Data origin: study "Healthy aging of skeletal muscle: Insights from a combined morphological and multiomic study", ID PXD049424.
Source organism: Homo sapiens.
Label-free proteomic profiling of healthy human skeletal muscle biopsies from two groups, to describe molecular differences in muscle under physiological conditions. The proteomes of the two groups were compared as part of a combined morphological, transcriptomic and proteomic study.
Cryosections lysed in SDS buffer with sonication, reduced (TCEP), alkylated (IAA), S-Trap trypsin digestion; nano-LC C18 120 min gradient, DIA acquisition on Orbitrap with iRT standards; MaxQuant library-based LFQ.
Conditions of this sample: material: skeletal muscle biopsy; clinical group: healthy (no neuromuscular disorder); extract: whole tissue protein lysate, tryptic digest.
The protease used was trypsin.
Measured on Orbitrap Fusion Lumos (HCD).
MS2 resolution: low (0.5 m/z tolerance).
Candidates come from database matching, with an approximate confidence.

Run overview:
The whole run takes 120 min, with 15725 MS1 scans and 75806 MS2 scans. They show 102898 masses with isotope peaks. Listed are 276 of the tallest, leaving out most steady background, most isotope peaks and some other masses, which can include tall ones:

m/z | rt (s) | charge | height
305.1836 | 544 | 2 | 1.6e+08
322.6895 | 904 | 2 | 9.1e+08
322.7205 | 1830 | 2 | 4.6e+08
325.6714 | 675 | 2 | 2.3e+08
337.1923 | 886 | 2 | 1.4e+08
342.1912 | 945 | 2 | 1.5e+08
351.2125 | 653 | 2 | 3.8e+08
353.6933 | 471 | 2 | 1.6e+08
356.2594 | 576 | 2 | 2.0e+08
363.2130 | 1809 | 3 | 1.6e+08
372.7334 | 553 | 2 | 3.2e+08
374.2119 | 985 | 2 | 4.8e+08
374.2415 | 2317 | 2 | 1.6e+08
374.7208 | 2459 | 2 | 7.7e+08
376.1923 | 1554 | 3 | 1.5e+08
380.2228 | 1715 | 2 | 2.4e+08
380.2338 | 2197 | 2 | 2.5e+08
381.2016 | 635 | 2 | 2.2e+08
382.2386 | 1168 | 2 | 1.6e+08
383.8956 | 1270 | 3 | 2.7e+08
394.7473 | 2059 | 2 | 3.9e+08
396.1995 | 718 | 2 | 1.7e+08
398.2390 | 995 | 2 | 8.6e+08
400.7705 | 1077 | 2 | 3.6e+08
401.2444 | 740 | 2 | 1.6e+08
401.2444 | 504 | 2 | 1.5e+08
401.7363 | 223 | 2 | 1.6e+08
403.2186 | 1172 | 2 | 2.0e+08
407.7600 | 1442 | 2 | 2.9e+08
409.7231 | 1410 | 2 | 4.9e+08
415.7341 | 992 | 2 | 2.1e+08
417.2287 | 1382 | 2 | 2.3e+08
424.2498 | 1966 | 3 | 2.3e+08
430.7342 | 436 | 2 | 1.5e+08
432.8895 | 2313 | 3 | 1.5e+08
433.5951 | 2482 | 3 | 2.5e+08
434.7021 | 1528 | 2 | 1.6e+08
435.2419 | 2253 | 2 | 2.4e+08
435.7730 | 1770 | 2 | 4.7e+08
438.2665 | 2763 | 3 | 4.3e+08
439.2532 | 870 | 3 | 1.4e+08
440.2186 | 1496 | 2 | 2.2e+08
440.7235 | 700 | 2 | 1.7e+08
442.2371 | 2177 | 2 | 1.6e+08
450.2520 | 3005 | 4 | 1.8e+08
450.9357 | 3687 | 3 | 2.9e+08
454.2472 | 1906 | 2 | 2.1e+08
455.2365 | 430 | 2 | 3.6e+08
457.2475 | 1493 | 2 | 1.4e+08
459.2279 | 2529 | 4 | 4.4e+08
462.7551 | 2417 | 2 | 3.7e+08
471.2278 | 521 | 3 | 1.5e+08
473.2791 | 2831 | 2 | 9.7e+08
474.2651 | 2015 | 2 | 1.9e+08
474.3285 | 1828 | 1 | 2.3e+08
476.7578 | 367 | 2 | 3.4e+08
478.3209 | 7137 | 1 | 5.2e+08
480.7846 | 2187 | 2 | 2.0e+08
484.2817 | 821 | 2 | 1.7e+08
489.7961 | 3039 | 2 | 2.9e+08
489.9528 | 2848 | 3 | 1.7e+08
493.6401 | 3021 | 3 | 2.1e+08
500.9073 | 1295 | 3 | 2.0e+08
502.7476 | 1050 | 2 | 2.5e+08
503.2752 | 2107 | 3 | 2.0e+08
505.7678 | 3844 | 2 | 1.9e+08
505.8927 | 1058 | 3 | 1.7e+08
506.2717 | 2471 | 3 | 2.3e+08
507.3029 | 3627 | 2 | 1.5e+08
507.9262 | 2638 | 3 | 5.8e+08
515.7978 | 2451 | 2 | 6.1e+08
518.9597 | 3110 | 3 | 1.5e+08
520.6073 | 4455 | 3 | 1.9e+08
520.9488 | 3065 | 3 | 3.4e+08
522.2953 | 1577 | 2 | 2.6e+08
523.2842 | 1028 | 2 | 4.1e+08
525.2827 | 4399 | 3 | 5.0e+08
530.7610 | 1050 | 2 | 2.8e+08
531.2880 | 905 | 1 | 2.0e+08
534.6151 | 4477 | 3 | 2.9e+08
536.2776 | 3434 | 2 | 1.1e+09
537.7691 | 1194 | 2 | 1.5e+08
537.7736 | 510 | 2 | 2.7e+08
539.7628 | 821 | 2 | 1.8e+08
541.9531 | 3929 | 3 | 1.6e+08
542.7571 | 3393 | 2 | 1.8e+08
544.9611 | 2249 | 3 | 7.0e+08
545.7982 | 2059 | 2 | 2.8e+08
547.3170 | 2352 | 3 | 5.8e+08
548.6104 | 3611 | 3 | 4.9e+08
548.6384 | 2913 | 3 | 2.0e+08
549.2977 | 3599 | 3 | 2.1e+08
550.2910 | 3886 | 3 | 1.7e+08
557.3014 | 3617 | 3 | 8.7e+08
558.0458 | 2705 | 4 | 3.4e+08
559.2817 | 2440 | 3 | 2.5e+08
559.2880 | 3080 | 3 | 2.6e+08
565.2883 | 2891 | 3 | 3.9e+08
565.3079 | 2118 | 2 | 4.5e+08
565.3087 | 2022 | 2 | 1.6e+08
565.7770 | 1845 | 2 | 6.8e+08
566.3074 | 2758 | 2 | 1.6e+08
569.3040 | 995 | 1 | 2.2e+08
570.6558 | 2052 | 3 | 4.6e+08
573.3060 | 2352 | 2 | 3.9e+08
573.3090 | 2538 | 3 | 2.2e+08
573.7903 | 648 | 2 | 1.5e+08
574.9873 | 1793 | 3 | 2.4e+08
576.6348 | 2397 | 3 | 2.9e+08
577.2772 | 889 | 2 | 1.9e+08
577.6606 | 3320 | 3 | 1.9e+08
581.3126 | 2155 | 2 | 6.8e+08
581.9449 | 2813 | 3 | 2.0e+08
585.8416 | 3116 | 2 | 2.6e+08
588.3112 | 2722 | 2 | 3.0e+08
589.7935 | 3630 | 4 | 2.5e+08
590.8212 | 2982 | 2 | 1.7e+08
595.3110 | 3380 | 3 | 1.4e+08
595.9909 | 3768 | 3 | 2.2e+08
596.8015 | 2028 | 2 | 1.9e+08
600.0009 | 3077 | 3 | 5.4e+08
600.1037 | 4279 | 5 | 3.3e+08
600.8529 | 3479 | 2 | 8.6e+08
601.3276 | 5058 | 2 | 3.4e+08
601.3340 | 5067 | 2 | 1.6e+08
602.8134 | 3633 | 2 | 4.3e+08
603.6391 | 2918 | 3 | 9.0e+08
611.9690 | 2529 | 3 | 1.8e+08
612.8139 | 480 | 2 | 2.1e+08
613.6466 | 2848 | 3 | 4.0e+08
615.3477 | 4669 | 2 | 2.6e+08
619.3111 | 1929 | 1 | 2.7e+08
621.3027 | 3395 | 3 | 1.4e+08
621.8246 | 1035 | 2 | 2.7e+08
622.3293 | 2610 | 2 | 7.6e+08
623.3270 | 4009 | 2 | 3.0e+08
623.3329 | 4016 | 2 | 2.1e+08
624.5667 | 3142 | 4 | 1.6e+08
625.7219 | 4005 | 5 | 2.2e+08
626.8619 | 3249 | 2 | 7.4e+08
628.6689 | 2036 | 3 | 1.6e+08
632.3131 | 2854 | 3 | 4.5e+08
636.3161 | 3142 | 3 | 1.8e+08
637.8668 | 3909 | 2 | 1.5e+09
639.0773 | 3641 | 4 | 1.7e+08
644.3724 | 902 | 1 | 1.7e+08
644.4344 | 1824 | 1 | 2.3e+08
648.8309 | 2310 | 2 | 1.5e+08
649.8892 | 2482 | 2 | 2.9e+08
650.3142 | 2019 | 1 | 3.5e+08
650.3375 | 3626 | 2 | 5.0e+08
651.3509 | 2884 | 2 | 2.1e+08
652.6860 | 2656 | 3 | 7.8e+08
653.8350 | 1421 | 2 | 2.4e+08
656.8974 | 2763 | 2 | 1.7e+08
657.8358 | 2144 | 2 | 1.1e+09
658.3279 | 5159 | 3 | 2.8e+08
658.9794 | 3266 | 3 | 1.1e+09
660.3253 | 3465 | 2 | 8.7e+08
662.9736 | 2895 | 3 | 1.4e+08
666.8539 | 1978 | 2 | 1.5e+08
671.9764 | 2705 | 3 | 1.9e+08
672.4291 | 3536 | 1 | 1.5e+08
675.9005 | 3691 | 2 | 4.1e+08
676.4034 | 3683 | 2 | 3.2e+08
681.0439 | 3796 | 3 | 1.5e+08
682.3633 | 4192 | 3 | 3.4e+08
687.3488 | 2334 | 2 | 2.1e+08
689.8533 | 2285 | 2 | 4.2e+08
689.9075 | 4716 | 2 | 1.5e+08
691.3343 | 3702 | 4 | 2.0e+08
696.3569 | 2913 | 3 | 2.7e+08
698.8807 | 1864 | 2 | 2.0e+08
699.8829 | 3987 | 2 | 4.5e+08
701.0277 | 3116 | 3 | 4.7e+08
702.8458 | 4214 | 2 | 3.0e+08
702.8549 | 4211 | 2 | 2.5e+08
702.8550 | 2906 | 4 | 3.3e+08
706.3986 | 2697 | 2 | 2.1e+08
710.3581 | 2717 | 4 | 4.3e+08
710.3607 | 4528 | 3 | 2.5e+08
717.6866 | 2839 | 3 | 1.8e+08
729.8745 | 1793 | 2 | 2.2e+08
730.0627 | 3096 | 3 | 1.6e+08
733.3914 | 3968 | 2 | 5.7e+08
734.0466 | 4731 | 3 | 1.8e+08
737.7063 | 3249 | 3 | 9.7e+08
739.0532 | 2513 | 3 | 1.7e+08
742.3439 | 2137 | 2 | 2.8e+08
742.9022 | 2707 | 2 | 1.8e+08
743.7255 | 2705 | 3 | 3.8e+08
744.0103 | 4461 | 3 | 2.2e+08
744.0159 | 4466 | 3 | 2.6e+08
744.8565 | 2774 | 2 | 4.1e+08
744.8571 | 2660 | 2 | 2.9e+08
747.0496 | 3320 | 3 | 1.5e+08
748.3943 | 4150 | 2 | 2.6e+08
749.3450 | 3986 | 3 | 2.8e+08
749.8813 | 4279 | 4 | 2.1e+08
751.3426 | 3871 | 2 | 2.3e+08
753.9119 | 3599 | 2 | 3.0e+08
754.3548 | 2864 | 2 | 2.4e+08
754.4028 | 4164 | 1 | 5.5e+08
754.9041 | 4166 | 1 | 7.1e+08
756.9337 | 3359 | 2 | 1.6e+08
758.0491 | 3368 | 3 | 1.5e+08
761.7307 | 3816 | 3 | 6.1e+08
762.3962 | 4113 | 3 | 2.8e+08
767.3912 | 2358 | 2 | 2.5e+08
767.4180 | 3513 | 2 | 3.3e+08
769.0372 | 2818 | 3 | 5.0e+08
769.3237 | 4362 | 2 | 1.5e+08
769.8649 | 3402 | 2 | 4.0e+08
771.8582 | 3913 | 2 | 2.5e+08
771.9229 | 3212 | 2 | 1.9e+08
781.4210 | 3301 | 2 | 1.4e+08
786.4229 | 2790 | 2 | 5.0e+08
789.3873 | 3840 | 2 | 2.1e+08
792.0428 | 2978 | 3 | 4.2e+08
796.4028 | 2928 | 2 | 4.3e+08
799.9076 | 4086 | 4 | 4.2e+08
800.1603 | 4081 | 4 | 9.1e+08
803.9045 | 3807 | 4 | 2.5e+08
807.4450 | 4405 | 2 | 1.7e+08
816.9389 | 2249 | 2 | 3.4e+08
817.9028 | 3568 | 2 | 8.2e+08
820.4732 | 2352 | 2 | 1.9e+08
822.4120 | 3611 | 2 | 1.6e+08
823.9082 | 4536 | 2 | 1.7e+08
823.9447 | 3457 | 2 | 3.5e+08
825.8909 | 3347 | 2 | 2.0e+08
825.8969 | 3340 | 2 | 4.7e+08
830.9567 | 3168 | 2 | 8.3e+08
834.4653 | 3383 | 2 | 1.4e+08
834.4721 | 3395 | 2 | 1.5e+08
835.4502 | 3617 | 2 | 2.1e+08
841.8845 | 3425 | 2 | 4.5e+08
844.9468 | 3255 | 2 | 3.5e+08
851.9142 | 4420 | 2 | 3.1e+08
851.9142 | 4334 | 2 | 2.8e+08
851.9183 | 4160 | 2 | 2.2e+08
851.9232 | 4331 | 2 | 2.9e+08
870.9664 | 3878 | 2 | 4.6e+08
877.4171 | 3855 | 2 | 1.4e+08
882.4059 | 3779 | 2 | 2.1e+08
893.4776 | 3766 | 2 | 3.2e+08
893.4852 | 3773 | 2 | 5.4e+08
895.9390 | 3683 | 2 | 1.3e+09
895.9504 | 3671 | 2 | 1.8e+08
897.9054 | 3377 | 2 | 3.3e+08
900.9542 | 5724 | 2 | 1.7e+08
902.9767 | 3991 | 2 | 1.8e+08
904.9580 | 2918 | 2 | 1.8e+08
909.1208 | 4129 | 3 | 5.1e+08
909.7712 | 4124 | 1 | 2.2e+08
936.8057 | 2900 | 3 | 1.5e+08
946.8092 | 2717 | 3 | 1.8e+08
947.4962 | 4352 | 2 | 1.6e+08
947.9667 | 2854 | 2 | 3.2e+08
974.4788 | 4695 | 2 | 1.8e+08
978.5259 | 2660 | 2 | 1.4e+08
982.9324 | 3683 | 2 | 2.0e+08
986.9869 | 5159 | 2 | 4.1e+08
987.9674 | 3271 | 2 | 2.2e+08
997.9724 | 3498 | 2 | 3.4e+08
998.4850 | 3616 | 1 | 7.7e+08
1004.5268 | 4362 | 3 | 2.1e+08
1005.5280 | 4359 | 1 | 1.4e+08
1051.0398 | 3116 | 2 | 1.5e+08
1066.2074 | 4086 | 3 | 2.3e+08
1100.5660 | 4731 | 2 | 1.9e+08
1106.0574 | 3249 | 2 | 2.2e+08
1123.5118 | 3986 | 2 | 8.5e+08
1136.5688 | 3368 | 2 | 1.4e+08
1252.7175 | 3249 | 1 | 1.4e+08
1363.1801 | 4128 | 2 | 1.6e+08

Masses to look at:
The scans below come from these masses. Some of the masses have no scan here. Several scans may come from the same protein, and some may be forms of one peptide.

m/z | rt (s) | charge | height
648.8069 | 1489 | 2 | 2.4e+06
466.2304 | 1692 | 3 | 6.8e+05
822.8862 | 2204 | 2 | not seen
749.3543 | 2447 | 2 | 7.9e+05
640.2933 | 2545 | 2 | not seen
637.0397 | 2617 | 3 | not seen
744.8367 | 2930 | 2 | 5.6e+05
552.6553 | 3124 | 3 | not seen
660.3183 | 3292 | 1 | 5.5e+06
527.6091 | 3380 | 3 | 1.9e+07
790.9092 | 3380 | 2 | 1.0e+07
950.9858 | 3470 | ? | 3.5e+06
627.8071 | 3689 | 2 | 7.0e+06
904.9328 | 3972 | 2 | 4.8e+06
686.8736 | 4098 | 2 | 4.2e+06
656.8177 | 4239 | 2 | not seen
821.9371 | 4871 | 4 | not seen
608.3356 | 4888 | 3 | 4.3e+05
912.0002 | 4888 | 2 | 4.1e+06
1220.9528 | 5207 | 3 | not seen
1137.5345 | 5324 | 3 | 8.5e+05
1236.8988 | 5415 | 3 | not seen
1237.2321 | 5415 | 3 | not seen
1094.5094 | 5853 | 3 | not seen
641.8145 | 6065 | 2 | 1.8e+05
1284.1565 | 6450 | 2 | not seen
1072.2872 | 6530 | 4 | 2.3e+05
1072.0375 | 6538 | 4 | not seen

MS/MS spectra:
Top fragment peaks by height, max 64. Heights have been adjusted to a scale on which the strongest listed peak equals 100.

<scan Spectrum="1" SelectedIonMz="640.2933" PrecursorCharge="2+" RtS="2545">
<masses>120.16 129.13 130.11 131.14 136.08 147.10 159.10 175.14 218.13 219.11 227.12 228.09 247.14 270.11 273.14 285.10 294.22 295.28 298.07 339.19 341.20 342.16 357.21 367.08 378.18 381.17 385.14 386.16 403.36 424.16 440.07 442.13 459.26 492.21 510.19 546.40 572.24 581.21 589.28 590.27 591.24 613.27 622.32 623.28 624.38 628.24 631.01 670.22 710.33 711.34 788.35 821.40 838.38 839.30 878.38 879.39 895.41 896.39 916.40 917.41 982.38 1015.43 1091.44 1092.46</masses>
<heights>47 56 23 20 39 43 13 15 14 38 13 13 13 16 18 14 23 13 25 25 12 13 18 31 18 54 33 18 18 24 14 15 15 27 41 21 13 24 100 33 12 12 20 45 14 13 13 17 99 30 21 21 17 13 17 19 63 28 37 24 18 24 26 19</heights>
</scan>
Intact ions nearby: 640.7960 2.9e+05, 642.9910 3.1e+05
Ions assigned: {"120.16": "F immonium", "129.13": "y1-H2O", "147.10": "y1", "227.12": "b2", "270.11": "a3", "294.22": "y2", "298.07": "b3", "367.08": "b4-H2O", "381.17": "y3", "385.14": "b4", "424.16": "b5-H2O", "442.13": "b5", "492.21": "y4-H2O or y9 2+", "510.19": "y4", "623.28": "y5", "624.38": "y5 isotope", "710.33": "y6", "711.34": "y6 isotope", "821.40": "y7-NH3", "838.38": "y7", "878.38": "y8-NH3", "895.41": "y8", "896.39": "y8 isotope", "982.38": "y9"}
Hits:
  (pyro)-QDASGQSLESFK - almost certain, 99%
Source protein: Myosin-binding protein C, fast-type (MYBPC2, Q14324)

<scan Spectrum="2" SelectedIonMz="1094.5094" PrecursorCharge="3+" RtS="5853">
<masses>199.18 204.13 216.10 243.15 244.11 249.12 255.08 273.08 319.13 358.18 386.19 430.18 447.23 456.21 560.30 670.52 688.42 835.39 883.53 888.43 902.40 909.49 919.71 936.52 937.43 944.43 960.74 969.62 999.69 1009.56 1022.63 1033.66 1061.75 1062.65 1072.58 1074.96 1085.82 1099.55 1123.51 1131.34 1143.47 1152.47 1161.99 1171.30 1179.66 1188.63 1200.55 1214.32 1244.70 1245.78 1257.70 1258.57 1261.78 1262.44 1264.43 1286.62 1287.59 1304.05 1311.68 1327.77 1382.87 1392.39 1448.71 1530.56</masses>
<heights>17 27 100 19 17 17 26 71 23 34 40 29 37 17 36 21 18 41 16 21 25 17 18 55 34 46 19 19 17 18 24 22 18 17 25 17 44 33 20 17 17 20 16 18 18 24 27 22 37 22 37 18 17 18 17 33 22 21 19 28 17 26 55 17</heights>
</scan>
Ions assigned: {"204.13": "y2", "216.10": "b2", "255.08": "b3-H2O", "273.08": "b3", "319.13": "y3", "358.18": "a4", "386.19": "b4", "430.18": "y4-NH3", "447.23": "y4", "560.30": "y5", "688.42": "y6", "835.39": "y7", "888.43": "b8-H2O", "936.52": "y8", "1022.63": "y26 3+", "1099.55": "y9", "1200.55": "y10", "1257.70": "y11", "1258.57": "y11 isotope", "1261.78": "y21 2+"}
Hits:
  NTGIIEMFMEKLQDEDEGTYTFQLQDGK isolated at M+1 - more likely than not, 65%
  NTGIIEMFMEKLQ(deam)DEDEGTYTFQLQDGK - less likely, 20%
  anything else - less likely, 15%
A deamidated peptide is hard to tell from a heavier isotope of the unmodified one.
Source protein: Myomesin-1 (MYOM1, P52179)

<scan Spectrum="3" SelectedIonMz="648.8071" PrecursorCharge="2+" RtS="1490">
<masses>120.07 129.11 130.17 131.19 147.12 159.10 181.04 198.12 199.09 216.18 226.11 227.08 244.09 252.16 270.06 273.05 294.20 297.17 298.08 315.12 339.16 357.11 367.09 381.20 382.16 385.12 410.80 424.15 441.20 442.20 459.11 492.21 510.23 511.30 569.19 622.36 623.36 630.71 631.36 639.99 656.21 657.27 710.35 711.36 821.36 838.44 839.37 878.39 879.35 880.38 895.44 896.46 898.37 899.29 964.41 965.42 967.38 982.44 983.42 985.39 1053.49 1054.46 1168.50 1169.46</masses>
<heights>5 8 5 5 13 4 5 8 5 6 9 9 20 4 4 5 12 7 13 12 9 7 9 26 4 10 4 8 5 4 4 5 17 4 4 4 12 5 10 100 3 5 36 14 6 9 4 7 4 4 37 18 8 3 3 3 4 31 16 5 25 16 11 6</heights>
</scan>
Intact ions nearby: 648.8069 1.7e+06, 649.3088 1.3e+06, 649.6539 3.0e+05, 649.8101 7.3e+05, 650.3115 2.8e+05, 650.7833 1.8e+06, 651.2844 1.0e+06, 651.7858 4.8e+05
Relative to scan 1, this peptide measures about 17.03 Da heavier. Recurring here: scan 1's y2, y3, y4, y5, y6, y7, y8 and y9. Moved by the same mass: that scan's b2 to 244.09, b3 to 315.12, b5 to 459.11.
Ions assigned: {"120.07": "F immonium", "129.11": "y1-H2O", "147.12": "y1", "216.18": "a2", "226.11": "b2-H2O", "244.09": "b2", "294.20": "y2", "297.17": "b3-H2O", "298.08": "b3-NH3", "315.12": "b3", "381.20": "y3", "382.16": "y3 isotope", "385.12": "b4-NH3", "441.20": "b5-H2O", "459.11": "b5", "492.21": "y4-H2O", "510.23": "y4", "511.30": "y4 isotope", "569.19": "b6-H2O", "623.36": "y5", "639.99": "precursor-H2O 2+", "656.21": "b7-H2O", "657.27": "b7-NH3", "710.35": "y6", "711.36": "y6 isotope", "821.36": "y7-NH3", "838.44": "y7", "839.37": "y7 isotope", "878.39": "y8-NH3", "879.35": "y8-NH3 isotope", "895.44": "y8", "896.46": "y8 isotope", "898.37": "b9-H2O", "964.41": "y9-H2O", "965.42": "y9-NH3", "982.44": "y9", "983.42": "y9 isotope", "985.39": "b10-H2O", "1053.49": "y10", "1054.46": "y10 isotope", "1168.50": "y11", "1169.46": "y11 isotope"}
Hits:
  QDASGQSLESFK - almost certain, 99%
Source protein: Myosin-binding protein C, fast-type (MYBPC2, Q14324)

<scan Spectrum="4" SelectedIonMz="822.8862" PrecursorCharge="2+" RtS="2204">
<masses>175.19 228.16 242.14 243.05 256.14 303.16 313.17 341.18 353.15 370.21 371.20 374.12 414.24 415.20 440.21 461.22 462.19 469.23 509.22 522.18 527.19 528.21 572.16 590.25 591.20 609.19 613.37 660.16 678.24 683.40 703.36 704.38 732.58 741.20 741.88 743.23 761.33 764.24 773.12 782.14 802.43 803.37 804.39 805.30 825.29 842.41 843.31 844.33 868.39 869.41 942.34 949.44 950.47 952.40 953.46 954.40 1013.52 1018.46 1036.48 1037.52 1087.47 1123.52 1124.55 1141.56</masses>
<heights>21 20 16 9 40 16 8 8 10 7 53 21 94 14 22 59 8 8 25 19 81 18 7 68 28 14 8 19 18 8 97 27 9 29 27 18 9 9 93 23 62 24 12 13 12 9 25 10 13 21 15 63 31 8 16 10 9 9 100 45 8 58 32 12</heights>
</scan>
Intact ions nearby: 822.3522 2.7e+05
Ions assigned: {"175.19": "y1", "228.16": "a2", "256.14": "b2", "303.16": "y2", "353.15": "b3-H2O", "371.20": "b3", "374.12": "y3", "461.22": "y4", "462.19": "y4 isotope", "522.18": "b4", "572.16": "y5-H2O", "590.25": "y5", "609.19": "b5", "678.24": "b6-H2O", "703.36": "y6", "704.38": "y6 isotope", "802.43": "y7", "803.37": "y7 isotope", "825.29": "b7-H2O", "843.31": "b7", "844.33": "b7 isotope", "942.34": "b8", "949.44": "y8", "950.47": "y8 isotope", "1018.46": "y9-H2O", "1036.48": "y9", "1037.52": "y9 isotope", "1123.52": "y10", "1124.55": "y10 isotope"}
Hits:
  RVDC(triox)SSFVIESAQR - highly likely, 90%
Source protein: Myosin-binding protein C, fast-type (MYBPC2, Q14324)

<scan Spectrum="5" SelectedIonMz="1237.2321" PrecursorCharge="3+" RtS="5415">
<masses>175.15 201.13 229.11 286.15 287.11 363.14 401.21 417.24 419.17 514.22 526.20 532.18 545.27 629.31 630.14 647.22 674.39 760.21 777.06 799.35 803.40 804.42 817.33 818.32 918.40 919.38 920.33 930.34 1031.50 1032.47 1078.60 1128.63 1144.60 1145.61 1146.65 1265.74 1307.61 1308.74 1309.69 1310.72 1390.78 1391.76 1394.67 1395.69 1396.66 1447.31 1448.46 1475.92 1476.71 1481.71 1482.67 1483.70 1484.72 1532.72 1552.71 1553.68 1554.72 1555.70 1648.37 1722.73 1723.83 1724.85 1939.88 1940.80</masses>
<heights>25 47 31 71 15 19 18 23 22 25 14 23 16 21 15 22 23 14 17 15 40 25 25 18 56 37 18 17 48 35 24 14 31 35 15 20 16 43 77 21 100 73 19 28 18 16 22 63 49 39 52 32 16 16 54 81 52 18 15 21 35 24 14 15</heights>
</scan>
Ions assigned: {"175.15": "y1", "201.13": "a2", "229.11": "b2", "286.15": "b3", "417.24": "b4", "514.22": "b5-H2O", "532.18": "b5", "545.27": "y4", "647.22": "b6", "674.39": "y5", "760.21": "b7", "777.06": "y13 2+", "799.35": "b8-H2O", "803.40": "y6", "804.42": "y6 isotope", "817.33": "b8", "918.40": "y7", "919.38": "y7 isotope", "930.34": "b9", "1031.50": "y8", "1032.47": "y8 isotope", "1144.60": "y9", "1307.61": "y10", "1308.74": "y23 2+", "1394.67": "y11", "1481.71": "y12", "1552.71": "y13", "1722.73": "y15"}
Hits:
  DLGMDDLGIYSC(cam)DVTDTDGIASSYLIDEEELKR isolated at M+1 - less likely, 30%
  anything else - more likely than not, 70%
Source protein: Myomesin-1 (MYOM1, P52179), if the peptide is right

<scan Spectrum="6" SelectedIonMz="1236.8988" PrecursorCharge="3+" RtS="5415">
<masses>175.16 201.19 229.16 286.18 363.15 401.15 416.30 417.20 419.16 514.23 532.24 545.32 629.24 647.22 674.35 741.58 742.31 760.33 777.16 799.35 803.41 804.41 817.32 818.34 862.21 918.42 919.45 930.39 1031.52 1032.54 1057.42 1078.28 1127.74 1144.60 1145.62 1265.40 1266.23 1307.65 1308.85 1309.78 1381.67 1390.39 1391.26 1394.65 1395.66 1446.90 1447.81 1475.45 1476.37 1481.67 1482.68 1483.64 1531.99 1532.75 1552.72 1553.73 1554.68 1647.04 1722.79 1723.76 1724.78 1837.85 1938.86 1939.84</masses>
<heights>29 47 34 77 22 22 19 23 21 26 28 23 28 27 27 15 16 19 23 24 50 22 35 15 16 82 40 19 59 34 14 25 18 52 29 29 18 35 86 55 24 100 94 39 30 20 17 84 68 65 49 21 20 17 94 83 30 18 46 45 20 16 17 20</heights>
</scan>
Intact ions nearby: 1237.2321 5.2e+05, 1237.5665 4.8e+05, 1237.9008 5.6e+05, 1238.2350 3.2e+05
Ions assigned: {"175.16": "y1", "201.19": "a2", "229.16": "b2", "286.18": "b3", "416.30": "y3", "417.20": "b4", "514.23": "b5-H2O", "532.24": "b5", "545.32": "y4", "629.24": "b6-H2O", "647.22": "b6", "674.35": "y5", "741.58": "y12 2+", "742.31": "b7-H2O", "760.33": "b7", "777.16": "y13 2+", "799.35": "b8-H2O", "803.41": "y6", "804.41": "y6 isotope", "817.32": "b8", "818.34": "b8 isotope", "862.21": "y15 2+", "918.42": "y7", "930.39": "b9", "1031.52": "y8", "1032.54": "y8 isotope", "1078.28": "y19 2+", "1127.74": "y20 2+", "1144.60": "y9", "1145.62": "y9 isotope", "1265.40": "y22 2+", "1307.65": "y10", "1308.85": "y23 2+", "1390.39": "y24 2+", "1394.65": "y11", "1395.66": "y11 isotope", "1446.90": "y25 2+", "1475.45": "y26 2+", "1481.67": "y12", "1482.68": "y12 isotope", "1531.99": "y27 2+", "1552.72": "y13", "1553.73": "y13 isotope", "1647.04": "y29 2+ or b30 2+", "1722.79": "y15", "1723.76": "y15 isotope", "1837.85": "y16", "1938.86": "y17", "1939.84": "y17 isotope"}
Hits:
  DLGMDDLGIYSC(cam)DVTDTDGIASSYLIDEEELKR - almost certain, 99%
Source protein: Myomesin-1 (MYOM1, P52179)

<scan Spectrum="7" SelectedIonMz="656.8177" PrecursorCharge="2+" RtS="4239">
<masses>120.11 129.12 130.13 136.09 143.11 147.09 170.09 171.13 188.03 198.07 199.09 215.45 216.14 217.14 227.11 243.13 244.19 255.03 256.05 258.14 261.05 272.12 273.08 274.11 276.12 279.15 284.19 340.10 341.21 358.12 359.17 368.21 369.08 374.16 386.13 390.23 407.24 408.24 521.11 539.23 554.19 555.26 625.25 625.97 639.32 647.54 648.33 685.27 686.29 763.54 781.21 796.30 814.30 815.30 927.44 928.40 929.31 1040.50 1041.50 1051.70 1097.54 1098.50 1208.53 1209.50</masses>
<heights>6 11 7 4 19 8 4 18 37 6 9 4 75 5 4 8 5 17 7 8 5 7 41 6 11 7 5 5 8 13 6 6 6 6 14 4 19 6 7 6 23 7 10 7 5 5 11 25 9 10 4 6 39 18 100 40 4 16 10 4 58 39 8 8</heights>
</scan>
Ions assigned: {"120.11": "F immonium", "129.12": "y1-H2O", "147.09": "y1", "188.03": "a2", "198.07": "b2-H2O", "199.09": "b2-NH3", "216.14": "b2", "255.03": "b3-H2O", "258.14": "y2-H2O", "273.08": "b3", "276.12": "y2", "358.12": "a4", "368.21": "b4-H2O", "369.08": "b4-NH3", "386.13": "b4", "390.23": "y3-NH3", "407.24": "y3", "408.24": "y3 isotope", "554.19": "y4", "555.26": "y4 isotope", "685.27": "y5", "686.29": "y5 isotope", "796.30": "y6-H2O", "814.30": "y6", "815.30": "y6 isotope", "927.44": "y7", "928.40": "y7 isotope", "1040.50": "y8", "1041.50": "y8 isotope", "1097.54": "y9", "1098.50": "y9 isotope"}
Hits:
  NTGIIEMFMEK - almost certain, 99%
Source protein: Myomesin-1 (MYOM1, P52179)

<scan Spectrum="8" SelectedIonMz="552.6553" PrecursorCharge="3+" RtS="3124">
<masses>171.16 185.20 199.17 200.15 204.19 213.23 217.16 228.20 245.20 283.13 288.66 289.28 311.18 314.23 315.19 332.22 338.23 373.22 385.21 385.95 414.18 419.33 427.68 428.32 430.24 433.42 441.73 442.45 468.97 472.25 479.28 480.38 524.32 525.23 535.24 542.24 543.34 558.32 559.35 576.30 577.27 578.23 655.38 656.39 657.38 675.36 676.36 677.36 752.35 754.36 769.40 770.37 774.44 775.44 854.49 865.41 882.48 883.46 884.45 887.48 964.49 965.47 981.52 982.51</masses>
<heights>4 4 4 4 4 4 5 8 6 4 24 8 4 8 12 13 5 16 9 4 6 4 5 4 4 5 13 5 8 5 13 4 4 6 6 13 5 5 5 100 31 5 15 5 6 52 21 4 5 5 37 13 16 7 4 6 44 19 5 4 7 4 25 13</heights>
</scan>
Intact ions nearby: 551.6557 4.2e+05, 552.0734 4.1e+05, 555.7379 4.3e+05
Ions assigned: {"204.19": "y2", "228.20": "b2", "288.66": "y5 2+", "314.23": "y3-H2O", "315.19": "y3-NH3", "332.22": "y3", "338.23": "y6 2+", "385.21": "b7 2+", "414.18": "b4", "441.73": "b8 2+", "479.28": "y4", "480.38": "y4 isotope", "524.32": "b5-H2O", "525.23": "b5-NH3", "542.24": "b5", "543.34": "b5 isotope", "576.30": "y5", "577.27": "y5 isotope", "655.38": "b6", "656.39": "b6 isotope", "657.38": "y6-H2O", "675.36": "y6", "676.36": "y6 isotope", "752.35": "b7-NH3", "769.40": "b7", "770.37": "b7 isotope", "774.44": "y7", "775.44": "y7 isotope", "882.48": "b8", "883.46": "b8 isotope", "887.48": "y8", "964.49": "b9-NH3", "965.47": "b9-NH3 isotope", "981.52": "b9", "982.51": "b9 isotope"}
Hits:
  KVGEQLNLVVPFQGK - almost certain, 99%
Source protein: Myosin-binding protein C, fast-type (MYBPC2, Q14324)

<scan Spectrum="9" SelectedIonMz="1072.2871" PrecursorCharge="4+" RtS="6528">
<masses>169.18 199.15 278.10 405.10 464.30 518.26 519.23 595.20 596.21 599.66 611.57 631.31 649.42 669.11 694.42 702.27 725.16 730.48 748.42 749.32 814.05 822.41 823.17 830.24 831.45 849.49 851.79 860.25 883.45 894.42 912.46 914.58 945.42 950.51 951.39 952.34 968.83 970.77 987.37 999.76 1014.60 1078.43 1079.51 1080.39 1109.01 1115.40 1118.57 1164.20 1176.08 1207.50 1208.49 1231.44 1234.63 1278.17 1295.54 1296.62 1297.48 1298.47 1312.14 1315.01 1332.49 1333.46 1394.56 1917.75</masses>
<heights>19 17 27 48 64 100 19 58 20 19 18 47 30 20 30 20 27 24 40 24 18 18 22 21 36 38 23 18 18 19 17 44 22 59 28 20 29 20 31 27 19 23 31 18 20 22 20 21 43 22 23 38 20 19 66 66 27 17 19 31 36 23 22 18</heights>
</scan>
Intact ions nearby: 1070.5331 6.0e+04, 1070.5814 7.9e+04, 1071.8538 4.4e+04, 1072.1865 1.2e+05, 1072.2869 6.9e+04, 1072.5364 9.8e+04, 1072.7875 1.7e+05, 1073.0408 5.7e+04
Ions assigned: {"199.15": "a2", "278.10": "y2", "464.30": "y3", "518.26": "b5-H2O", "519.23": "b5-H2O isotope", "595.20": "y4", "596.21": "y4 isotope", "631.31": "b6-H2O", "649.42": "b6", "694.42": "y5", "730.48": "b7-H2O", "748.42": "b7", "749.32": "b7 isotope", "822.41": "y6", "831.45": "b8-H2O", "849.49": "b8", "950.51": "y8", "951.39": "y8 isotope", "1079.51": "y9", "1080.39": "y9 isotope", "1208.49": "y10", "1231.44": "b22 2+", "1295.54": "y11", "1332.49": "b24 2+", "1394.56": "y12"}
Hits:
  EPPVLIVTPLEDQQVFVGDRVEMAVEVSEEGAQVMWMK isolated at M+1 - more likely than not, 65%
  EPPVLIVTPLEDQQVFVGDR(cit)VEMAVEVSEEGAQVMWMK - less likely, 20%
  anything else - less likely, 15%
Source protein: Myosin-binding protein C, fast-type (MYBPC2, Q14324)

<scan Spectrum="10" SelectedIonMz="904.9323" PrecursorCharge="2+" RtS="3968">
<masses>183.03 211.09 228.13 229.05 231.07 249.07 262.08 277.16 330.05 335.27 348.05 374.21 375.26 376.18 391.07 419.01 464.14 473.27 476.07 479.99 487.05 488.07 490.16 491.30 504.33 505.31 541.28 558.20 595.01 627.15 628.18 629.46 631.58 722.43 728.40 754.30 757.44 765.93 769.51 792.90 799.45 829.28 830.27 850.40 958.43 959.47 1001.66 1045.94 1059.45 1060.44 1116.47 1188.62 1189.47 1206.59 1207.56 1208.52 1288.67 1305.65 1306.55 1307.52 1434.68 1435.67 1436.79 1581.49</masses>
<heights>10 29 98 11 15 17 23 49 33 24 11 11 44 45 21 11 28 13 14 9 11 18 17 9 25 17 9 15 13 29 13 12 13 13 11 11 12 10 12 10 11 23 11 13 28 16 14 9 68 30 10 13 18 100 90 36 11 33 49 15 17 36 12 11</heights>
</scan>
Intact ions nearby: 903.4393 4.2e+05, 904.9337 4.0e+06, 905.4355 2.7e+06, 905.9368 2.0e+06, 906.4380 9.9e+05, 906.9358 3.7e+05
Ions assigned: {"211.09": "b2-NH3", "228.13": "b2", "231.07": "y2-NH3", "335.27": "y3", "375.26": "b3", "464.14": "y4", "479.99": "y8 2+", "487.05": "b4-NH3", "504.33": "b4", "627.15": "y5", "628.18": "y5 isotope", "722.43": "a6", "728.40": "y6", "829.28": "y7", "830.27": "y7 isotope", "958.43": "y8", "959.47": "y8 isotope", "1059.45": "y9", "1060.44": "y9 isotope", "1188.62": "y10-H2O", "1189.47": "y10-NH3", "1206.59": "y10", "1207.56": "y10 isotope", "1288.67": "y11-NH3", "1305.65": "y11", "1434.68": "y12", "1581.49": "y13"}
Hits:
  LNFEVFTETTYESTK - almost certain, 99%
Source protein: Myosin-binding protein C, fast-type (MYBPC2, Q14324)

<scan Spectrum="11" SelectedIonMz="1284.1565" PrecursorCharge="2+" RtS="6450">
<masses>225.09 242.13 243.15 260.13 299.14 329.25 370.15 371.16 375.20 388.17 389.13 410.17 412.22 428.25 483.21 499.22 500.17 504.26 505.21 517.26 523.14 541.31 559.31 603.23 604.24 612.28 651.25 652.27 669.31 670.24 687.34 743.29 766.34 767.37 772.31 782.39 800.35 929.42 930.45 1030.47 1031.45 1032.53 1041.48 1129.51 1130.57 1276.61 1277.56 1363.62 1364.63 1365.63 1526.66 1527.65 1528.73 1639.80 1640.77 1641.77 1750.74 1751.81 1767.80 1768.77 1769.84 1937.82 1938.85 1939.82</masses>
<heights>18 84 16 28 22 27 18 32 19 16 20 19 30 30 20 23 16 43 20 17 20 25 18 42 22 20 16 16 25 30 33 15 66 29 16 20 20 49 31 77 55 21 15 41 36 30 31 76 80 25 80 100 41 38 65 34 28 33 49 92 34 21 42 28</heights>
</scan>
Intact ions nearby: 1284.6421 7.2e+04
Ions assigned: {"225.09": "b2-NH3", "242.13": "b2", "260.13": "y2", "329.25": "b3", "375.20": "y3", "412.22": "b4-H2O", "483.21": "b5-H2O", "504.26": "y4", "505.21": "y4 isotope", "603.23": "y5", "604.24": "y5 isotope", "612.28": "b6-H2O", "669.31": "b7-H2O", "670.24": "b7-NH3", "687.34": "b7", "766.34": "y6", "767.37": "y6 isotope", "772.31": "a8", "782.39": "b8-H2O", "800.35": "b8", "929.42": "y7", "930.45": "y7 isotope", "1030.47": "y8", "1031.45": "y8 isotope", "1041.48": "b10", "1129.51": "y9", "1130.57": "y9 isotope", "1276.61": "y10", "1363.62": "y11", "1364.63": "y11 isotope", "1526.66": "y12", "1639.80": "y13", "1750.74": "y14-NH3", "1751.81": "y14-NH3 isotope", "1767.80": "y14", "1937.82": "y16"}
Hits:
  IQSTAEGIQLYSFVTYYVEDLK - highly likely, 90%
Source protein: Myomesin-1 (MYOM1, P52179)

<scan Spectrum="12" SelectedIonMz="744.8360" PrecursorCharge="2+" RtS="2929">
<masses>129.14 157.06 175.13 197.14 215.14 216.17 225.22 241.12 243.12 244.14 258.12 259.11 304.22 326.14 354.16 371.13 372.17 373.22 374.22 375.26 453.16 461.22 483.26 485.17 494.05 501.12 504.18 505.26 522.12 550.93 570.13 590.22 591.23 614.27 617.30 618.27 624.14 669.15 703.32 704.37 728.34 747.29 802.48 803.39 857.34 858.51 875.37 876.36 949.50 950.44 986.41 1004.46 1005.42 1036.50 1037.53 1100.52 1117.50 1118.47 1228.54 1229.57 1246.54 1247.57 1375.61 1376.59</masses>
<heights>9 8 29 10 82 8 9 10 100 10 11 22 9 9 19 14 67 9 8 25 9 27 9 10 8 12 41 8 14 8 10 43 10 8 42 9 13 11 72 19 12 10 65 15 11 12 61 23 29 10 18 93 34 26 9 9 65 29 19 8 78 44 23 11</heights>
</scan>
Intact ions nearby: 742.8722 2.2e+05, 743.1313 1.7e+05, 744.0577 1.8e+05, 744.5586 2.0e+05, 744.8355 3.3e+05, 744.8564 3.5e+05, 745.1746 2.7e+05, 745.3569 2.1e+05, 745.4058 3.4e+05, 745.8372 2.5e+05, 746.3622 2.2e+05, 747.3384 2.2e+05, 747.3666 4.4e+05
Against scan 4, this peptide measures about 156.10 Da lighter. Recurring here: that scan's y1, y3, y4, y5, y6, y7, y8 and y9. Moved by the same mass: scan 4's b3 to 215.14 (b2 here), b5 to 453.16 (b4 here).
Ions assigned: {"157.06": "y1-H2O", "175.13": "y1", "197.14": "b2-H2O", "215.14": "b2", "374.22": "y3", "453.16": "b4", "461.22": "y4", "522.12": "b5-H2O", "590.22": "y5", "591.23": "y5 isotope", "669.15": "b6-H2O", "703.32": "y6", "704.37": "y6 isotope", "802.48": "y7", "803.39": "y7 isotope", "949.50": "y8", "950.44": "y8 isotope", "1036.50": "y9", "1037.53": "y9 isotope"}
Hits:
  VDC(triox)SSFVIESAQR - highly likely, 90%
Source protein: Myosin-binding protein C, fast-type (MYBPC2, Q14324)

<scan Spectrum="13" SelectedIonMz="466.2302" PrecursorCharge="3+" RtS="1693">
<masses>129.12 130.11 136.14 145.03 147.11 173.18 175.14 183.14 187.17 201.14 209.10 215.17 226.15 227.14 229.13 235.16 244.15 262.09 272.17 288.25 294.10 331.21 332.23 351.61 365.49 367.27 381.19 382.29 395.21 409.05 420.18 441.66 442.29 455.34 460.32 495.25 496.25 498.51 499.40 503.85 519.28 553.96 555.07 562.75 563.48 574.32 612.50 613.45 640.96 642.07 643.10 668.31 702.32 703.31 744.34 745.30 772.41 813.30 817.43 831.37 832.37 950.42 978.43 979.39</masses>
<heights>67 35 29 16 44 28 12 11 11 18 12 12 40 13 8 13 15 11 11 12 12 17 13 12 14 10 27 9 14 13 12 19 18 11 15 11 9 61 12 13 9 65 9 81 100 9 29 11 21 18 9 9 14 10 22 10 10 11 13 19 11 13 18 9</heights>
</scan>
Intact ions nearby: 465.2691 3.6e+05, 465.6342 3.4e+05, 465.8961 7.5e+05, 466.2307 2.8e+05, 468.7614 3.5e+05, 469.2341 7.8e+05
Ions assigned: {"129.12": "y1-H2O", "145.03": "a2", "147.11": "y1", "173.18": "b2", "244.15": "a3", "272.17": "b3", "294.10": "y2", "381.19": "y3", "382.29": "y3 isotope", "441.66": "y7 2+ or b8-H2O 2+", "498.51": "y8 2+", "553.96": "y9-H2O 2+", "562.75": "y9 2+", "612.50": "y10 2+", "640.96": "y11 2+"}
Hits:
  DGVELTREDSFK isolated at M+1 - almost certain, 99%
Source protein: Myosin-binding protein C, fast-type (MYBPC2, Q14324)

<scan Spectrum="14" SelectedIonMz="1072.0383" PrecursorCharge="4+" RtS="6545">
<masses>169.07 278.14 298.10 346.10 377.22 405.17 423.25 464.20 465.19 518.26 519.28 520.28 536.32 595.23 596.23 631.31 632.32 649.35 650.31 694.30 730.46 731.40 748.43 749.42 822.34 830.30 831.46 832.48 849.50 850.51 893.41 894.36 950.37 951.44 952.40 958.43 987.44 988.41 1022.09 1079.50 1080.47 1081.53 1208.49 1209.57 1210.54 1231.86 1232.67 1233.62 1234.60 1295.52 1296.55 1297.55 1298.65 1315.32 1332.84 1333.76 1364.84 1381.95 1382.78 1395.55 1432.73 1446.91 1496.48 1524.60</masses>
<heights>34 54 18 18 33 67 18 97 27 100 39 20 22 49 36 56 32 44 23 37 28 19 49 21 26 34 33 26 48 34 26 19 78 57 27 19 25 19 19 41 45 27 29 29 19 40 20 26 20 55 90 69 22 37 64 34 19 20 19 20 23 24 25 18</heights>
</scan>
Ions assigned: {"278.14": "y2", "298.10": "y4 2+", "405.17": "b4-H2O", "423.25": "b4", "464.20": "y3", "465.19": "y3 isotope", "518.26": "b5-H2O", "519.28": "b5-H2O isotope", "536.32": "b5", "595.23": "y4", "631.31": "b6-H2O", "649.35": "b6", "650.31": "b6 isotope", "694.30": "y5", "730.46": "b7-H2O", "748.43": "b7", "749.42": "b7 isotope", "822.34": "y6", "849.50": "b8", "850.51": "b8 isotope", "893.41": "y7", "950.37": "y8", "951.44": "y8 isotope", "1079.50": "y9", "1208.49": "y10", "1295.52": "y11", "1296.55": "b23 2+", "1381.95": "b25 2+"}
Hits:
  EPPVLIVTPLEDQQVFVGDRVEMAVEVSEEGAQVMWMK - highly likely, 90%
Source protein: Myosin-binding protein C, fast-type (MYBPC2, Q14324)

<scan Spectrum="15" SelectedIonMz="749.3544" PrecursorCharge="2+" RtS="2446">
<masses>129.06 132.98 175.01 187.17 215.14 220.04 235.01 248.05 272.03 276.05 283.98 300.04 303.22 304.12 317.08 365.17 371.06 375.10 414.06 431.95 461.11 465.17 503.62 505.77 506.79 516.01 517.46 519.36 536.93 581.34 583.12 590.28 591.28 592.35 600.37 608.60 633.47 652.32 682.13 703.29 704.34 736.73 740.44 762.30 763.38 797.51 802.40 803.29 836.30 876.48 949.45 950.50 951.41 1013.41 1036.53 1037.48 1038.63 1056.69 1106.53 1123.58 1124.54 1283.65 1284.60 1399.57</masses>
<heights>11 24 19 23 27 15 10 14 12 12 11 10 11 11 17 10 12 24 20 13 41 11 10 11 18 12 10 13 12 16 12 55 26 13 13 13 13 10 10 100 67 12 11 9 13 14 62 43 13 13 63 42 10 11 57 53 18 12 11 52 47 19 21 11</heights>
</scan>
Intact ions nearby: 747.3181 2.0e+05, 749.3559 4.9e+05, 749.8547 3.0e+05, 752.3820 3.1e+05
Against scan 12, this peptide measures about 9.04 Da heavier. Shared peaks include scan 12's b2, y1, y4, y5, y6, y7, y8 and y9.
Ions assigned: {"175.01": "y1", "187.17": "a2", "215.14": "b2", "303.22": "y2", "375.10": "b3", "461.11": "y4", "590.28": "y5", "591.28": "y5 isotope", "703.29": "y6", "740.44": "precursor-H2O 2+", "802.40": "y7", "949.45": "y8", "950.50": "y8 isotope", "1036.53": "y9", "1106.53": "y10-NH3 or b10-H2O", "1123.58": "y10", "1283.65": "y11"}
Hits:
  VDC(cam)SSFVIESAQR - almost certain, 99%
Source protein: Myosin-binding protein C, fast-type (MYBPC2, Q14324)

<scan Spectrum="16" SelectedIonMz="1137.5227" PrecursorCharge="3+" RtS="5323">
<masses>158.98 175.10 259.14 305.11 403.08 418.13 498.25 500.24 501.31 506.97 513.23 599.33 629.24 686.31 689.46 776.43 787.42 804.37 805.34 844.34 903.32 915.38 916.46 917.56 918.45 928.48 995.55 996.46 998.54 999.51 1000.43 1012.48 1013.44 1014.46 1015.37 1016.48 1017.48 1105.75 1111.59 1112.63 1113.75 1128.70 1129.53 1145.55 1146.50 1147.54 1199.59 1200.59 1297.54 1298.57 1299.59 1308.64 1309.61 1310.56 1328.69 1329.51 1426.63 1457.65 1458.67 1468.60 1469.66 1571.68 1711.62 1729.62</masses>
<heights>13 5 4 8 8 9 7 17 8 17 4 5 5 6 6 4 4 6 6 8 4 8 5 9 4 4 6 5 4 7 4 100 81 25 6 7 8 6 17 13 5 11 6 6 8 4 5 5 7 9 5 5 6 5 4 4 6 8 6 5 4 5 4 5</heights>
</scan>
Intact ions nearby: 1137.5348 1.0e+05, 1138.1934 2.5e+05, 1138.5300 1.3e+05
Ions assigned: -
Hits: unassigned

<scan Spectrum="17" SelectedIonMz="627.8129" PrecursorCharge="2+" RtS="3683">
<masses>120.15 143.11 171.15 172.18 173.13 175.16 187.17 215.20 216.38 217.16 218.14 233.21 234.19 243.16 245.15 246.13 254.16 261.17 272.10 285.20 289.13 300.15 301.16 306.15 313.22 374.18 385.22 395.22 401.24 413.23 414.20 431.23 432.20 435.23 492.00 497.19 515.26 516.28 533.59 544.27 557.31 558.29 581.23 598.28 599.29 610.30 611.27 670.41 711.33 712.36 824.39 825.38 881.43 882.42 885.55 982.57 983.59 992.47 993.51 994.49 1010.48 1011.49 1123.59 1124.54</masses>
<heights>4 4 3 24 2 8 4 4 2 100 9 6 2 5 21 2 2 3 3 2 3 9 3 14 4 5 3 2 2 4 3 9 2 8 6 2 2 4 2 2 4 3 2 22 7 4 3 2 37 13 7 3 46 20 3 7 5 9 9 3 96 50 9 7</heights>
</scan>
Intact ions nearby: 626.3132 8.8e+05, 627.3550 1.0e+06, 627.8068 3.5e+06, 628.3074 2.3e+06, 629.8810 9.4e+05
Ions assigned: {"175.16": "y1", "217.16": "a2", "245.15": "b2", "289.13": "y2-NH3", "306.15": "y2", "374.18": "b3", "413.23": "b4-H2O", "431.23": "b4", "432.20": "b4 isotope", "435.23": "y3", "516.28": "a5", "544.27": "b5", "581.23": "y4-NH3", "598.28": "y4", "599.29": "y4 isotope", "711.33": "y5", "712.36": "y5 isotope", "824.39": "y6", "825.38": "y6 isotope", "881.43": "y7", "882.42": "y7 isotope", "992.47": "y8-H2O", "993.51": "y8-NH3", "994.49": "y8-NH3 isotope", "1010.48": "y8", "1011.49": "y8 isotope", "1123.59": "y9", "1124.54": "y9 isotope"}
Hits:
  MIEGILYEMR - almost certain, 99%
Source protein: Myosin-binding protein C, fast-type (MYBPC2, Q14324)

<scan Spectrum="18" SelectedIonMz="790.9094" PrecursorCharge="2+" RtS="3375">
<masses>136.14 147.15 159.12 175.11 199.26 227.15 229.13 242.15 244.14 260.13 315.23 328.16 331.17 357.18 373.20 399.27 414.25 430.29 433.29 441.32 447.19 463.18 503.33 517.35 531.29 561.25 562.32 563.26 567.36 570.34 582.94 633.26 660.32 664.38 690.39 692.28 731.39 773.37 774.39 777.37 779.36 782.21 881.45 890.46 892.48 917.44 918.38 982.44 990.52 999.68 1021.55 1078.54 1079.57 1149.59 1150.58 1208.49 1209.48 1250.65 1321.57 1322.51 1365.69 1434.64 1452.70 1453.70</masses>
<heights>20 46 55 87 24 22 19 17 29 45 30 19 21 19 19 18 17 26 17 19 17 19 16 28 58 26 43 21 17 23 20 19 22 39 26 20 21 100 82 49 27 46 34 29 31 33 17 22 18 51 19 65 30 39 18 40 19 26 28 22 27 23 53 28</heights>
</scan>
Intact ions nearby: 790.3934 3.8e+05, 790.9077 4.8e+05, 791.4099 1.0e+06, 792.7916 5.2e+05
Ions assigned: {"147.15": "y1", "242.15": "y2-H2O", "260.13": "y2", "331.17": "b3", "373.20": "y3", "414.25": "b4-H2O", "430.29": "y4", "447.19": "y8 2+", "503.33": "b5", "517.35": "y5", "664.38": "y6", "779.36": "y7", "782.21": "precursor-H2O 2+", "892.48": "y8", "917.44": "b9", "918.38": "b9 isotope", "1021.55": "y9", "1078.54": "y10", "1079.57": "y10 isotope", "1149.59": "y11", "1150.58": "y11 isotope", "1208.49": "b12", "1209.48": "b12 isotope", "1250.65": "y12", "1321.57": "b13", "1322.51": "b13 isotope", "1365.69": "y13", "1434.64": "b14", "1452.70": "y14", "1453.70": "y14 isotope"}
Hits:
  KSDTAGELDFSGLLK - almost certain, 99%
Source protein: Myosin-binding protein C, fast-type (MYBPC2, Q14324)

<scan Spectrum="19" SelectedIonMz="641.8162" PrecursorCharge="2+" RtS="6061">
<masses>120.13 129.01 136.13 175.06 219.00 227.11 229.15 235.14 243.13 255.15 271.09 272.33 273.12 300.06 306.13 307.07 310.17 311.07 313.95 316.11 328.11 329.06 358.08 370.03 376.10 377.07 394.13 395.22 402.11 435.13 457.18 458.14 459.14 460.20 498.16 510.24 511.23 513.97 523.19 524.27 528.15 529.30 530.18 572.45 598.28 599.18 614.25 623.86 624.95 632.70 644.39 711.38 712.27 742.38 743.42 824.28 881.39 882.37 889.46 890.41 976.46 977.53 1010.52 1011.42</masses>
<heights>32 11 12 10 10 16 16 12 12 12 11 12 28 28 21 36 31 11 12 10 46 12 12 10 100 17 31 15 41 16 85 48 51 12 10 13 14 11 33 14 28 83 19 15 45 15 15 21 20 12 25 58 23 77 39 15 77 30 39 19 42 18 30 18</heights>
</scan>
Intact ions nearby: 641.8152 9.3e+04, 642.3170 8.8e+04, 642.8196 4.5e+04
Relative to scan 17, this peptide measures about 28.01 Da heavier. The peaks in common include scan 17's y1, y2, y3, y4, y5, y7 and y8. Shifted by that mass: that scan's b2 to 273.12, b3 to 402.11, b4 to 459.14.
Ions assigned: {"136.13": "Y immonium", "175.06": "y1", "255.15": "b2-H2O", "273.12": "b2", "306.13": "y2", "402.11": "b3", "435.13": "y3", "459.14": "b4", "460.20": "b4 isotope", "598.28": "y4", "599.18": "y4 isotope", "632.70": "precursor-H2O 2+", "711.38": "y5", "712.27": "y5 isotope", "881.39": "y7", "882.37": "y7 isotope", "1010.52": "y8", "1011.42": "y8 isotope"}
Hits:
  (fo)-MIEGILYEMR - highly likely, 85%
  anything else - less likely, 15%
Source protein: Myosin-binding protein C, fast-type (MYBPC2, Q14324)

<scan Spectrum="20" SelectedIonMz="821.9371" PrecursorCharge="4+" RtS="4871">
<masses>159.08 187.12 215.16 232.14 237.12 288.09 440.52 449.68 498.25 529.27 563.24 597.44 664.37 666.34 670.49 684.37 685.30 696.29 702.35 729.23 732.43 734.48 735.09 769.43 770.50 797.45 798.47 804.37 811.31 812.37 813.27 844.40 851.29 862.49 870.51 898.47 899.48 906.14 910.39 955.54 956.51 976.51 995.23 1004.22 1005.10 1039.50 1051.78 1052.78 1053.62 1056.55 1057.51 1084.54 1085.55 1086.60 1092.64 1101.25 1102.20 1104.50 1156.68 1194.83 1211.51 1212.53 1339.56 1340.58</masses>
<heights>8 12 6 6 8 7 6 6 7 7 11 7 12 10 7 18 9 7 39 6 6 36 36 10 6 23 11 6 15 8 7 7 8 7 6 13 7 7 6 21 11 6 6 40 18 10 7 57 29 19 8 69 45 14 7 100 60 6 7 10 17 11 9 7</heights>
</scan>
Ions assigned: {"159.08": "W immonium", "215.16": "y2-NH3", "232.14": "y2", "449.68": "b8 2+", "498.25": "b4", "563.24": "y5", "597.44": "b5", "664.37": "y6", "666.34": "b6-H2O", "670.49": "y12 2+", "684.37": "b6", "685.30": "b6 isotope", "702.35": "y19 3+", "734.48": "y20 3+", "769.43": "a7", "797.45": "b7", "798.47": "b7 isotope", "811.31": "y7", "812.37": "y7 isotope", "898.47": "b8", "899.48": "b8 isotope", "906.14": "y16 2+", "910.39": "y8", "955.54": "b9", "956.51": "b9 isotope", "1004.22": "y18 2+", "1039.50": "y9", "1052.78": "y19 2+", "1056.55": "a10", "1084.54": "b10", "1085.55": "b10 isotope", "1101.25": "y20 2+", "1156.68": "y21-H2O 2+", "1211.51": "y11", "1212.53": "y11 isotope", "1339.56": "y12", "1340.58": "y12 isotope"}
Hits:
  LRLDVSITGEPPPVATWLKGDEVFTTTEGR - almost certain, 99%
Source protein: Myosin-binding protein C, fast-type (MYBPC2, Q14324)

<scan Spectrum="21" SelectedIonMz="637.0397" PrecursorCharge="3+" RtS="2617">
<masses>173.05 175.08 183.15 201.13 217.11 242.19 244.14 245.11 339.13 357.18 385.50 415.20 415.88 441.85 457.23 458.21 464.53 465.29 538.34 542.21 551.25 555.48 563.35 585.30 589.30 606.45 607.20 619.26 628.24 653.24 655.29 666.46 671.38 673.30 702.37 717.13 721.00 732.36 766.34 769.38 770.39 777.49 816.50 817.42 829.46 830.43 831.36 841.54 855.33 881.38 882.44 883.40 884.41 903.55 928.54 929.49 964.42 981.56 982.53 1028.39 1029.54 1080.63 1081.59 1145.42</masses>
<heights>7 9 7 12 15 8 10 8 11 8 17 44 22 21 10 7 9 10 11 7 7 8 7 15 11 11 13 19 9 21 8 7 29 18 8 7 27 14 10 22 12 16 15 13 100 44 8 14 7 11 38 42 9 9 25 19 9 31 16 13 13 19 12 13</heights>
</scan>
Compared with scan 8, this peptide measures about 253.15 Da heavier. Recurring here: that scan's b5, b6, b7, b8, b8 2+ and b9. Shifted by that mass, divided by the ion's charge: scan 8's y2 to 457.23 (y4 here), y3 to 585.30 (y5 here), y4 to 732.36 (y6 here), y5 to 829.46 (y7 here), y5 2+ to 415.20 (y7 2+ here).
Ions assigned: {"175.08": "y1", "415.20": "y7 2+", "441.85": "b8 2+", "457.23": "y4", "542.21": "b5", "585.30": "y5", "589.30": "b11 2+", "655.29": "b6", "732.36": "y6", "769.38": "b7", "770.39": "b7 isotope", "829.46": "y7", "830.43": "y7 isotope", "841.54": "y15 2+", "882.44": "b8", "928.54": "y8", "929.49": "y8 isotope", "981.56": "b9", "982.53": "b9 isotope", "1080.63": "b10", "1081.59": "b10 isotope"}
Hits:
  KVGEQLNLVVPFQGKPR - almost certain, 99%
Source protein: Myosin-binding protein C, fast-type (MYBPC2, Q14324)

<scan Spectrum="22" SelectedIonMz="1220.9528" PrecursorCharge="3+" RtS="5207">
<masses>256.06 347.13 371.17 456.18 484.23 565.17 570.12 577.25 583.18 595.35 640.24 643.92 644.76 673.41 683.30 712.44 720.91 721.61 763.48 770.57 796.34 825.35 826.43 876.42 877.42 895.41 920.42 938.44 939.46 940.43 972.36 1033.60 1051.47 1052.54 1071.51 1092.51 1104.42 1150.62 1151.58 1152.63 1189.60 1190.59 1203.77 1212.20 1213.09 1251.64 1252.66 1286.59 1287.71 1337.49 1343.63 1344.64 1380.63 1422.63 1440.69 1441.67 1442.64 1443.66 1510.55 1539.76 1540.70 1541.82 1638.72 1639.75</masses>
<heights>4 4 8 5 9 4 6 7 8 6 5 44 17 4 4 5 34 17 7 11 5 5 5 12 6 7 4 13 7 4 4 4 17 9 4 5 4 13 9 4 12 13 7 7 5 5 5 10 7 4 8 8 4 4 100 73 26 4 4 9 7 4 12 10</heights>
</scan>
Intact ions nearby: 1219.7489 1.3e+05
Ions assigned: {"256.06": "b3", "347.13": "y3", "577.25": "y5", "595.35": "y11 2+", "640.24": "b6", "643.92": "y12 2+", "720.91": "y14 2+", "763.48": "y7", "770.57": "y15 2+", "825.35": "b8", "876.42": "y8", "877.42": "y8 isotope", "938.44": "b9", "939.46": "b9 isotope", "1033.60": "b10-H2O", "1051.47": "b10", "1052.54": "b10 isotope", "1092.51": "y10", "1150.62": "b11", "1151.58": "b11 isotope", "1189.60": "y11", "1251.64": "b12", "1252.66": "b12 isotope", "1286.59": "y12", "1287.71": "y12 isotope", "1343.63": "y13", "1344.64": "y13 isotope", "1380.63": "b13", "1422.63": "y14-H2O", "1440.69": "y14", "1441.67": "y14 isotope", "1539.76": "y15", "1540.70": "y15 isotope", "1638.72": "b15", "1639.75": "b15 isotope"}
Hits:
  PSAPWTGQIIVTEEEPSEGIVPGPPTDLSVTEATR - almost certain, 99%
Source protein: Myomesin-1 (MYOM1, P52179)

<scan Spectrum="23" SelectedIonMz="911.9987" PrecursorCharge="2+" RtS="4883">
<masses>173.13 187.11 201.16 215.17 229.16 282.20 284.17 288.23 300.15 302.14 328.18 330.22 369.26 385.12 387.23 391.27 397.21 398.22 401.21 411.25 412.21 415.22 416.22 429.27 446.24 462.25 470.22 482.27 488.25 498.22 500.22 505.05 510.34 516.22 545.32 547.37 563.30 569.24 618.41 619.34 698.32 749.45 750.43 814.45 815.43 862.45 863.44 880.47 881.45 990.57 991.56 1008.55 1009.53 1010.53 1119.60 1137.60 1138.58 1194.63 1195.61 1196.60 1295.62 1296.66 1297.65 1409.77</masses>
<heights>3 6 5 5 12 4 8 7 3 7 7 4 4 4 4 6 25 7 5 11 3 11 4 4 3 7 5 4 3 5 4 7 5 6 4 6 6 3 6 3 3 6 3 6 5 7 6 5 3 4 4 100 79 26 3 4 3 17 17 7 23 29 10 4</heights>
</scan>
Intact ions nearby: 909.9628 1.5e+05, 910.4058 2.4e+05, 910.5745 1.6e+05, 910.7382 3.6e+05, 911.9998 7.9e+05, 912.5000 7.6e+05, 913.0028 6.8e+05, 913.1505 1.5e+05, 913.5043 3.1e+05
Ions assigned: {"201.16": "a2", "229.16": "b2", "300.15": "a3", "328.18": "b3", "387.23": "a4", "397.21": "b4-H2O", "415.22": "b4", "416.22": "b4 isotope", "429.27": "y3-NH3", "446.24": "y3", "500.22": "a5", "510.34": "b5-H2O", "547.37": "y4", "618.41": "y5", "619.34": "y5 isotope", "814.45": "y7", "815.43": "b8", "990.57": "y9-H2O", "1008.55": "y9", "1119.60": "y10-H2O", "1137.60": "y10", "1138.58": "y10 isotope", "1194.63": "y11", "1295.62": "y12"}
Hits:
  LDVSITGEPPPVATWLK - almost certain, 99%
Source protein: Myosin-binding protein C, fast-type (MYBPC2, Q14324)

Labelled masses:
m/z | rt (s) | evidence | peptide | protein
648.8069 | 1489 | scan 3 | QDASGQSLESFK | MYBPC2
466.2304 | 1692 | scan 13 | DGVELTREDSFK isolated at M+1 | MYBPC2
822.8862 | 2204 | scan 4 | RVDC(triox)SSFVIESAQR | MYBPC2
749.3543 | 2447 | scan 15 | VDC(cam)SSFVIESAQR | MYBPC2
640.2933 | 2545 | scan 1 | (pyro)-QDASGQSLESFK | MYBPC2
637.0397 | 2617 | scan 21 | KVGEQLNLVVPFQGKPR | MYBPC2
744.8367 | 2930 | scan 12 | VDC(triox)SSFVIESAQR | MYBPC2
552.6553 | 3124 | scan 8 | KVGEQLNLVVPFQGK | MYBPC2
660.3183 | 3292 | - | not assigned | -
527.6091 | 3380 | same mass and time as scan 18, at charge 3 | KSDTAGELDFSGLLK | MYBPC2
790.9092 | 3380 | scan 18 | KSDTAGELDFSGLLK | MYBPC2
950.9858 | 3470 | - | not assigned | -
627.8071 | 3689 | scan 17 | MIEGILYEMR | MYBPC2
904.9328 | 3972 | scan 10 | LNFEVFTETTYESTK | MYBPC2
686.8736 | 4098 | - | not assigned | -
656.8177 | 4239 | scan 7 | NTGIIEMFMEK | MYOM1
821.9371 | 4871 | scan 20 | LRLDVSITGEPPPVATWLKGDEVFTTTEGR | MYBPC2
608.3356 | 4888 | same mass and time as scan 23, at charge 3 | LDVSITGEPPPVATWLK | MYBPC2
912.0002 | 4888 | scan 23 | LDVSITGEPPPVATWLK | MYBPC2
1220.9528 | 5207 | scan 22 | PSAPWTGQIIVTEEEPSEGIVPGPPTDLSVTEATR | MYOM1
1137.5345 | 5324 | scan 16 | not assigned | -
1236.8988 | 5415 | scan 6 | DLGMDDLGIYSC(cam)DVTDTDGIASSYLIDEEELKR | MYOM1
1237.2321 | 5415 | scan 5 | DLGMDDLGIYSC(cam)DVTDTDGIASSYLIDEEELKR isolated at M+1 (only a guess) | MYOM1, if the peptide is right
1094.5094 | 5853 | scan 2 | NTGIIEMFMEKLQDEDEGTYTFQLQDGK isolated at M+1 (uncertain) | MYOM1
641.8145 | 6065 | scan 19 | (fo)-MIEGILYEMR | MYBPC2
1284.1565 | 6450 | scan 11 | IQSTAEGIQLYSFVTYYVEDLK | MYOM1
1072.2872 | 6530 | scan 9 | EPPVLIVTPLEDQQVFVGDRVEMAVEVSEEGAQVMWMK isolated at M+1 (modification uncertain) | MYBPC2
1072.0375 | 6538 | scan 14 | EPPVLIVTPLEDQQVFVGDRVEMAVEVSEEGAQVMWMK | MYBPC2

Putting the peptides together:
- Scans 1, 3, 4, 8, 9, 10, 12, 13, 14, 15, 17, 18, 19, 20, 21 and 23: 12 peptides of Myosin-binding protein C, fast-type (MYBPC2, Q14324). These scans cover residues 158-169, 175-189, 343-392, 562-591, 597-610, 688-712 and 853-869 of its 1141 residues.
- Scans 2, 6, 7, 11 and 22: 5 peptides of Myomesin-1 (MYOM1, P52179). These scans cover residues 617-651, 1199-1231, 1297-1324 and 1468-1489 of its 1685 residues. Scan 5 may belong here too.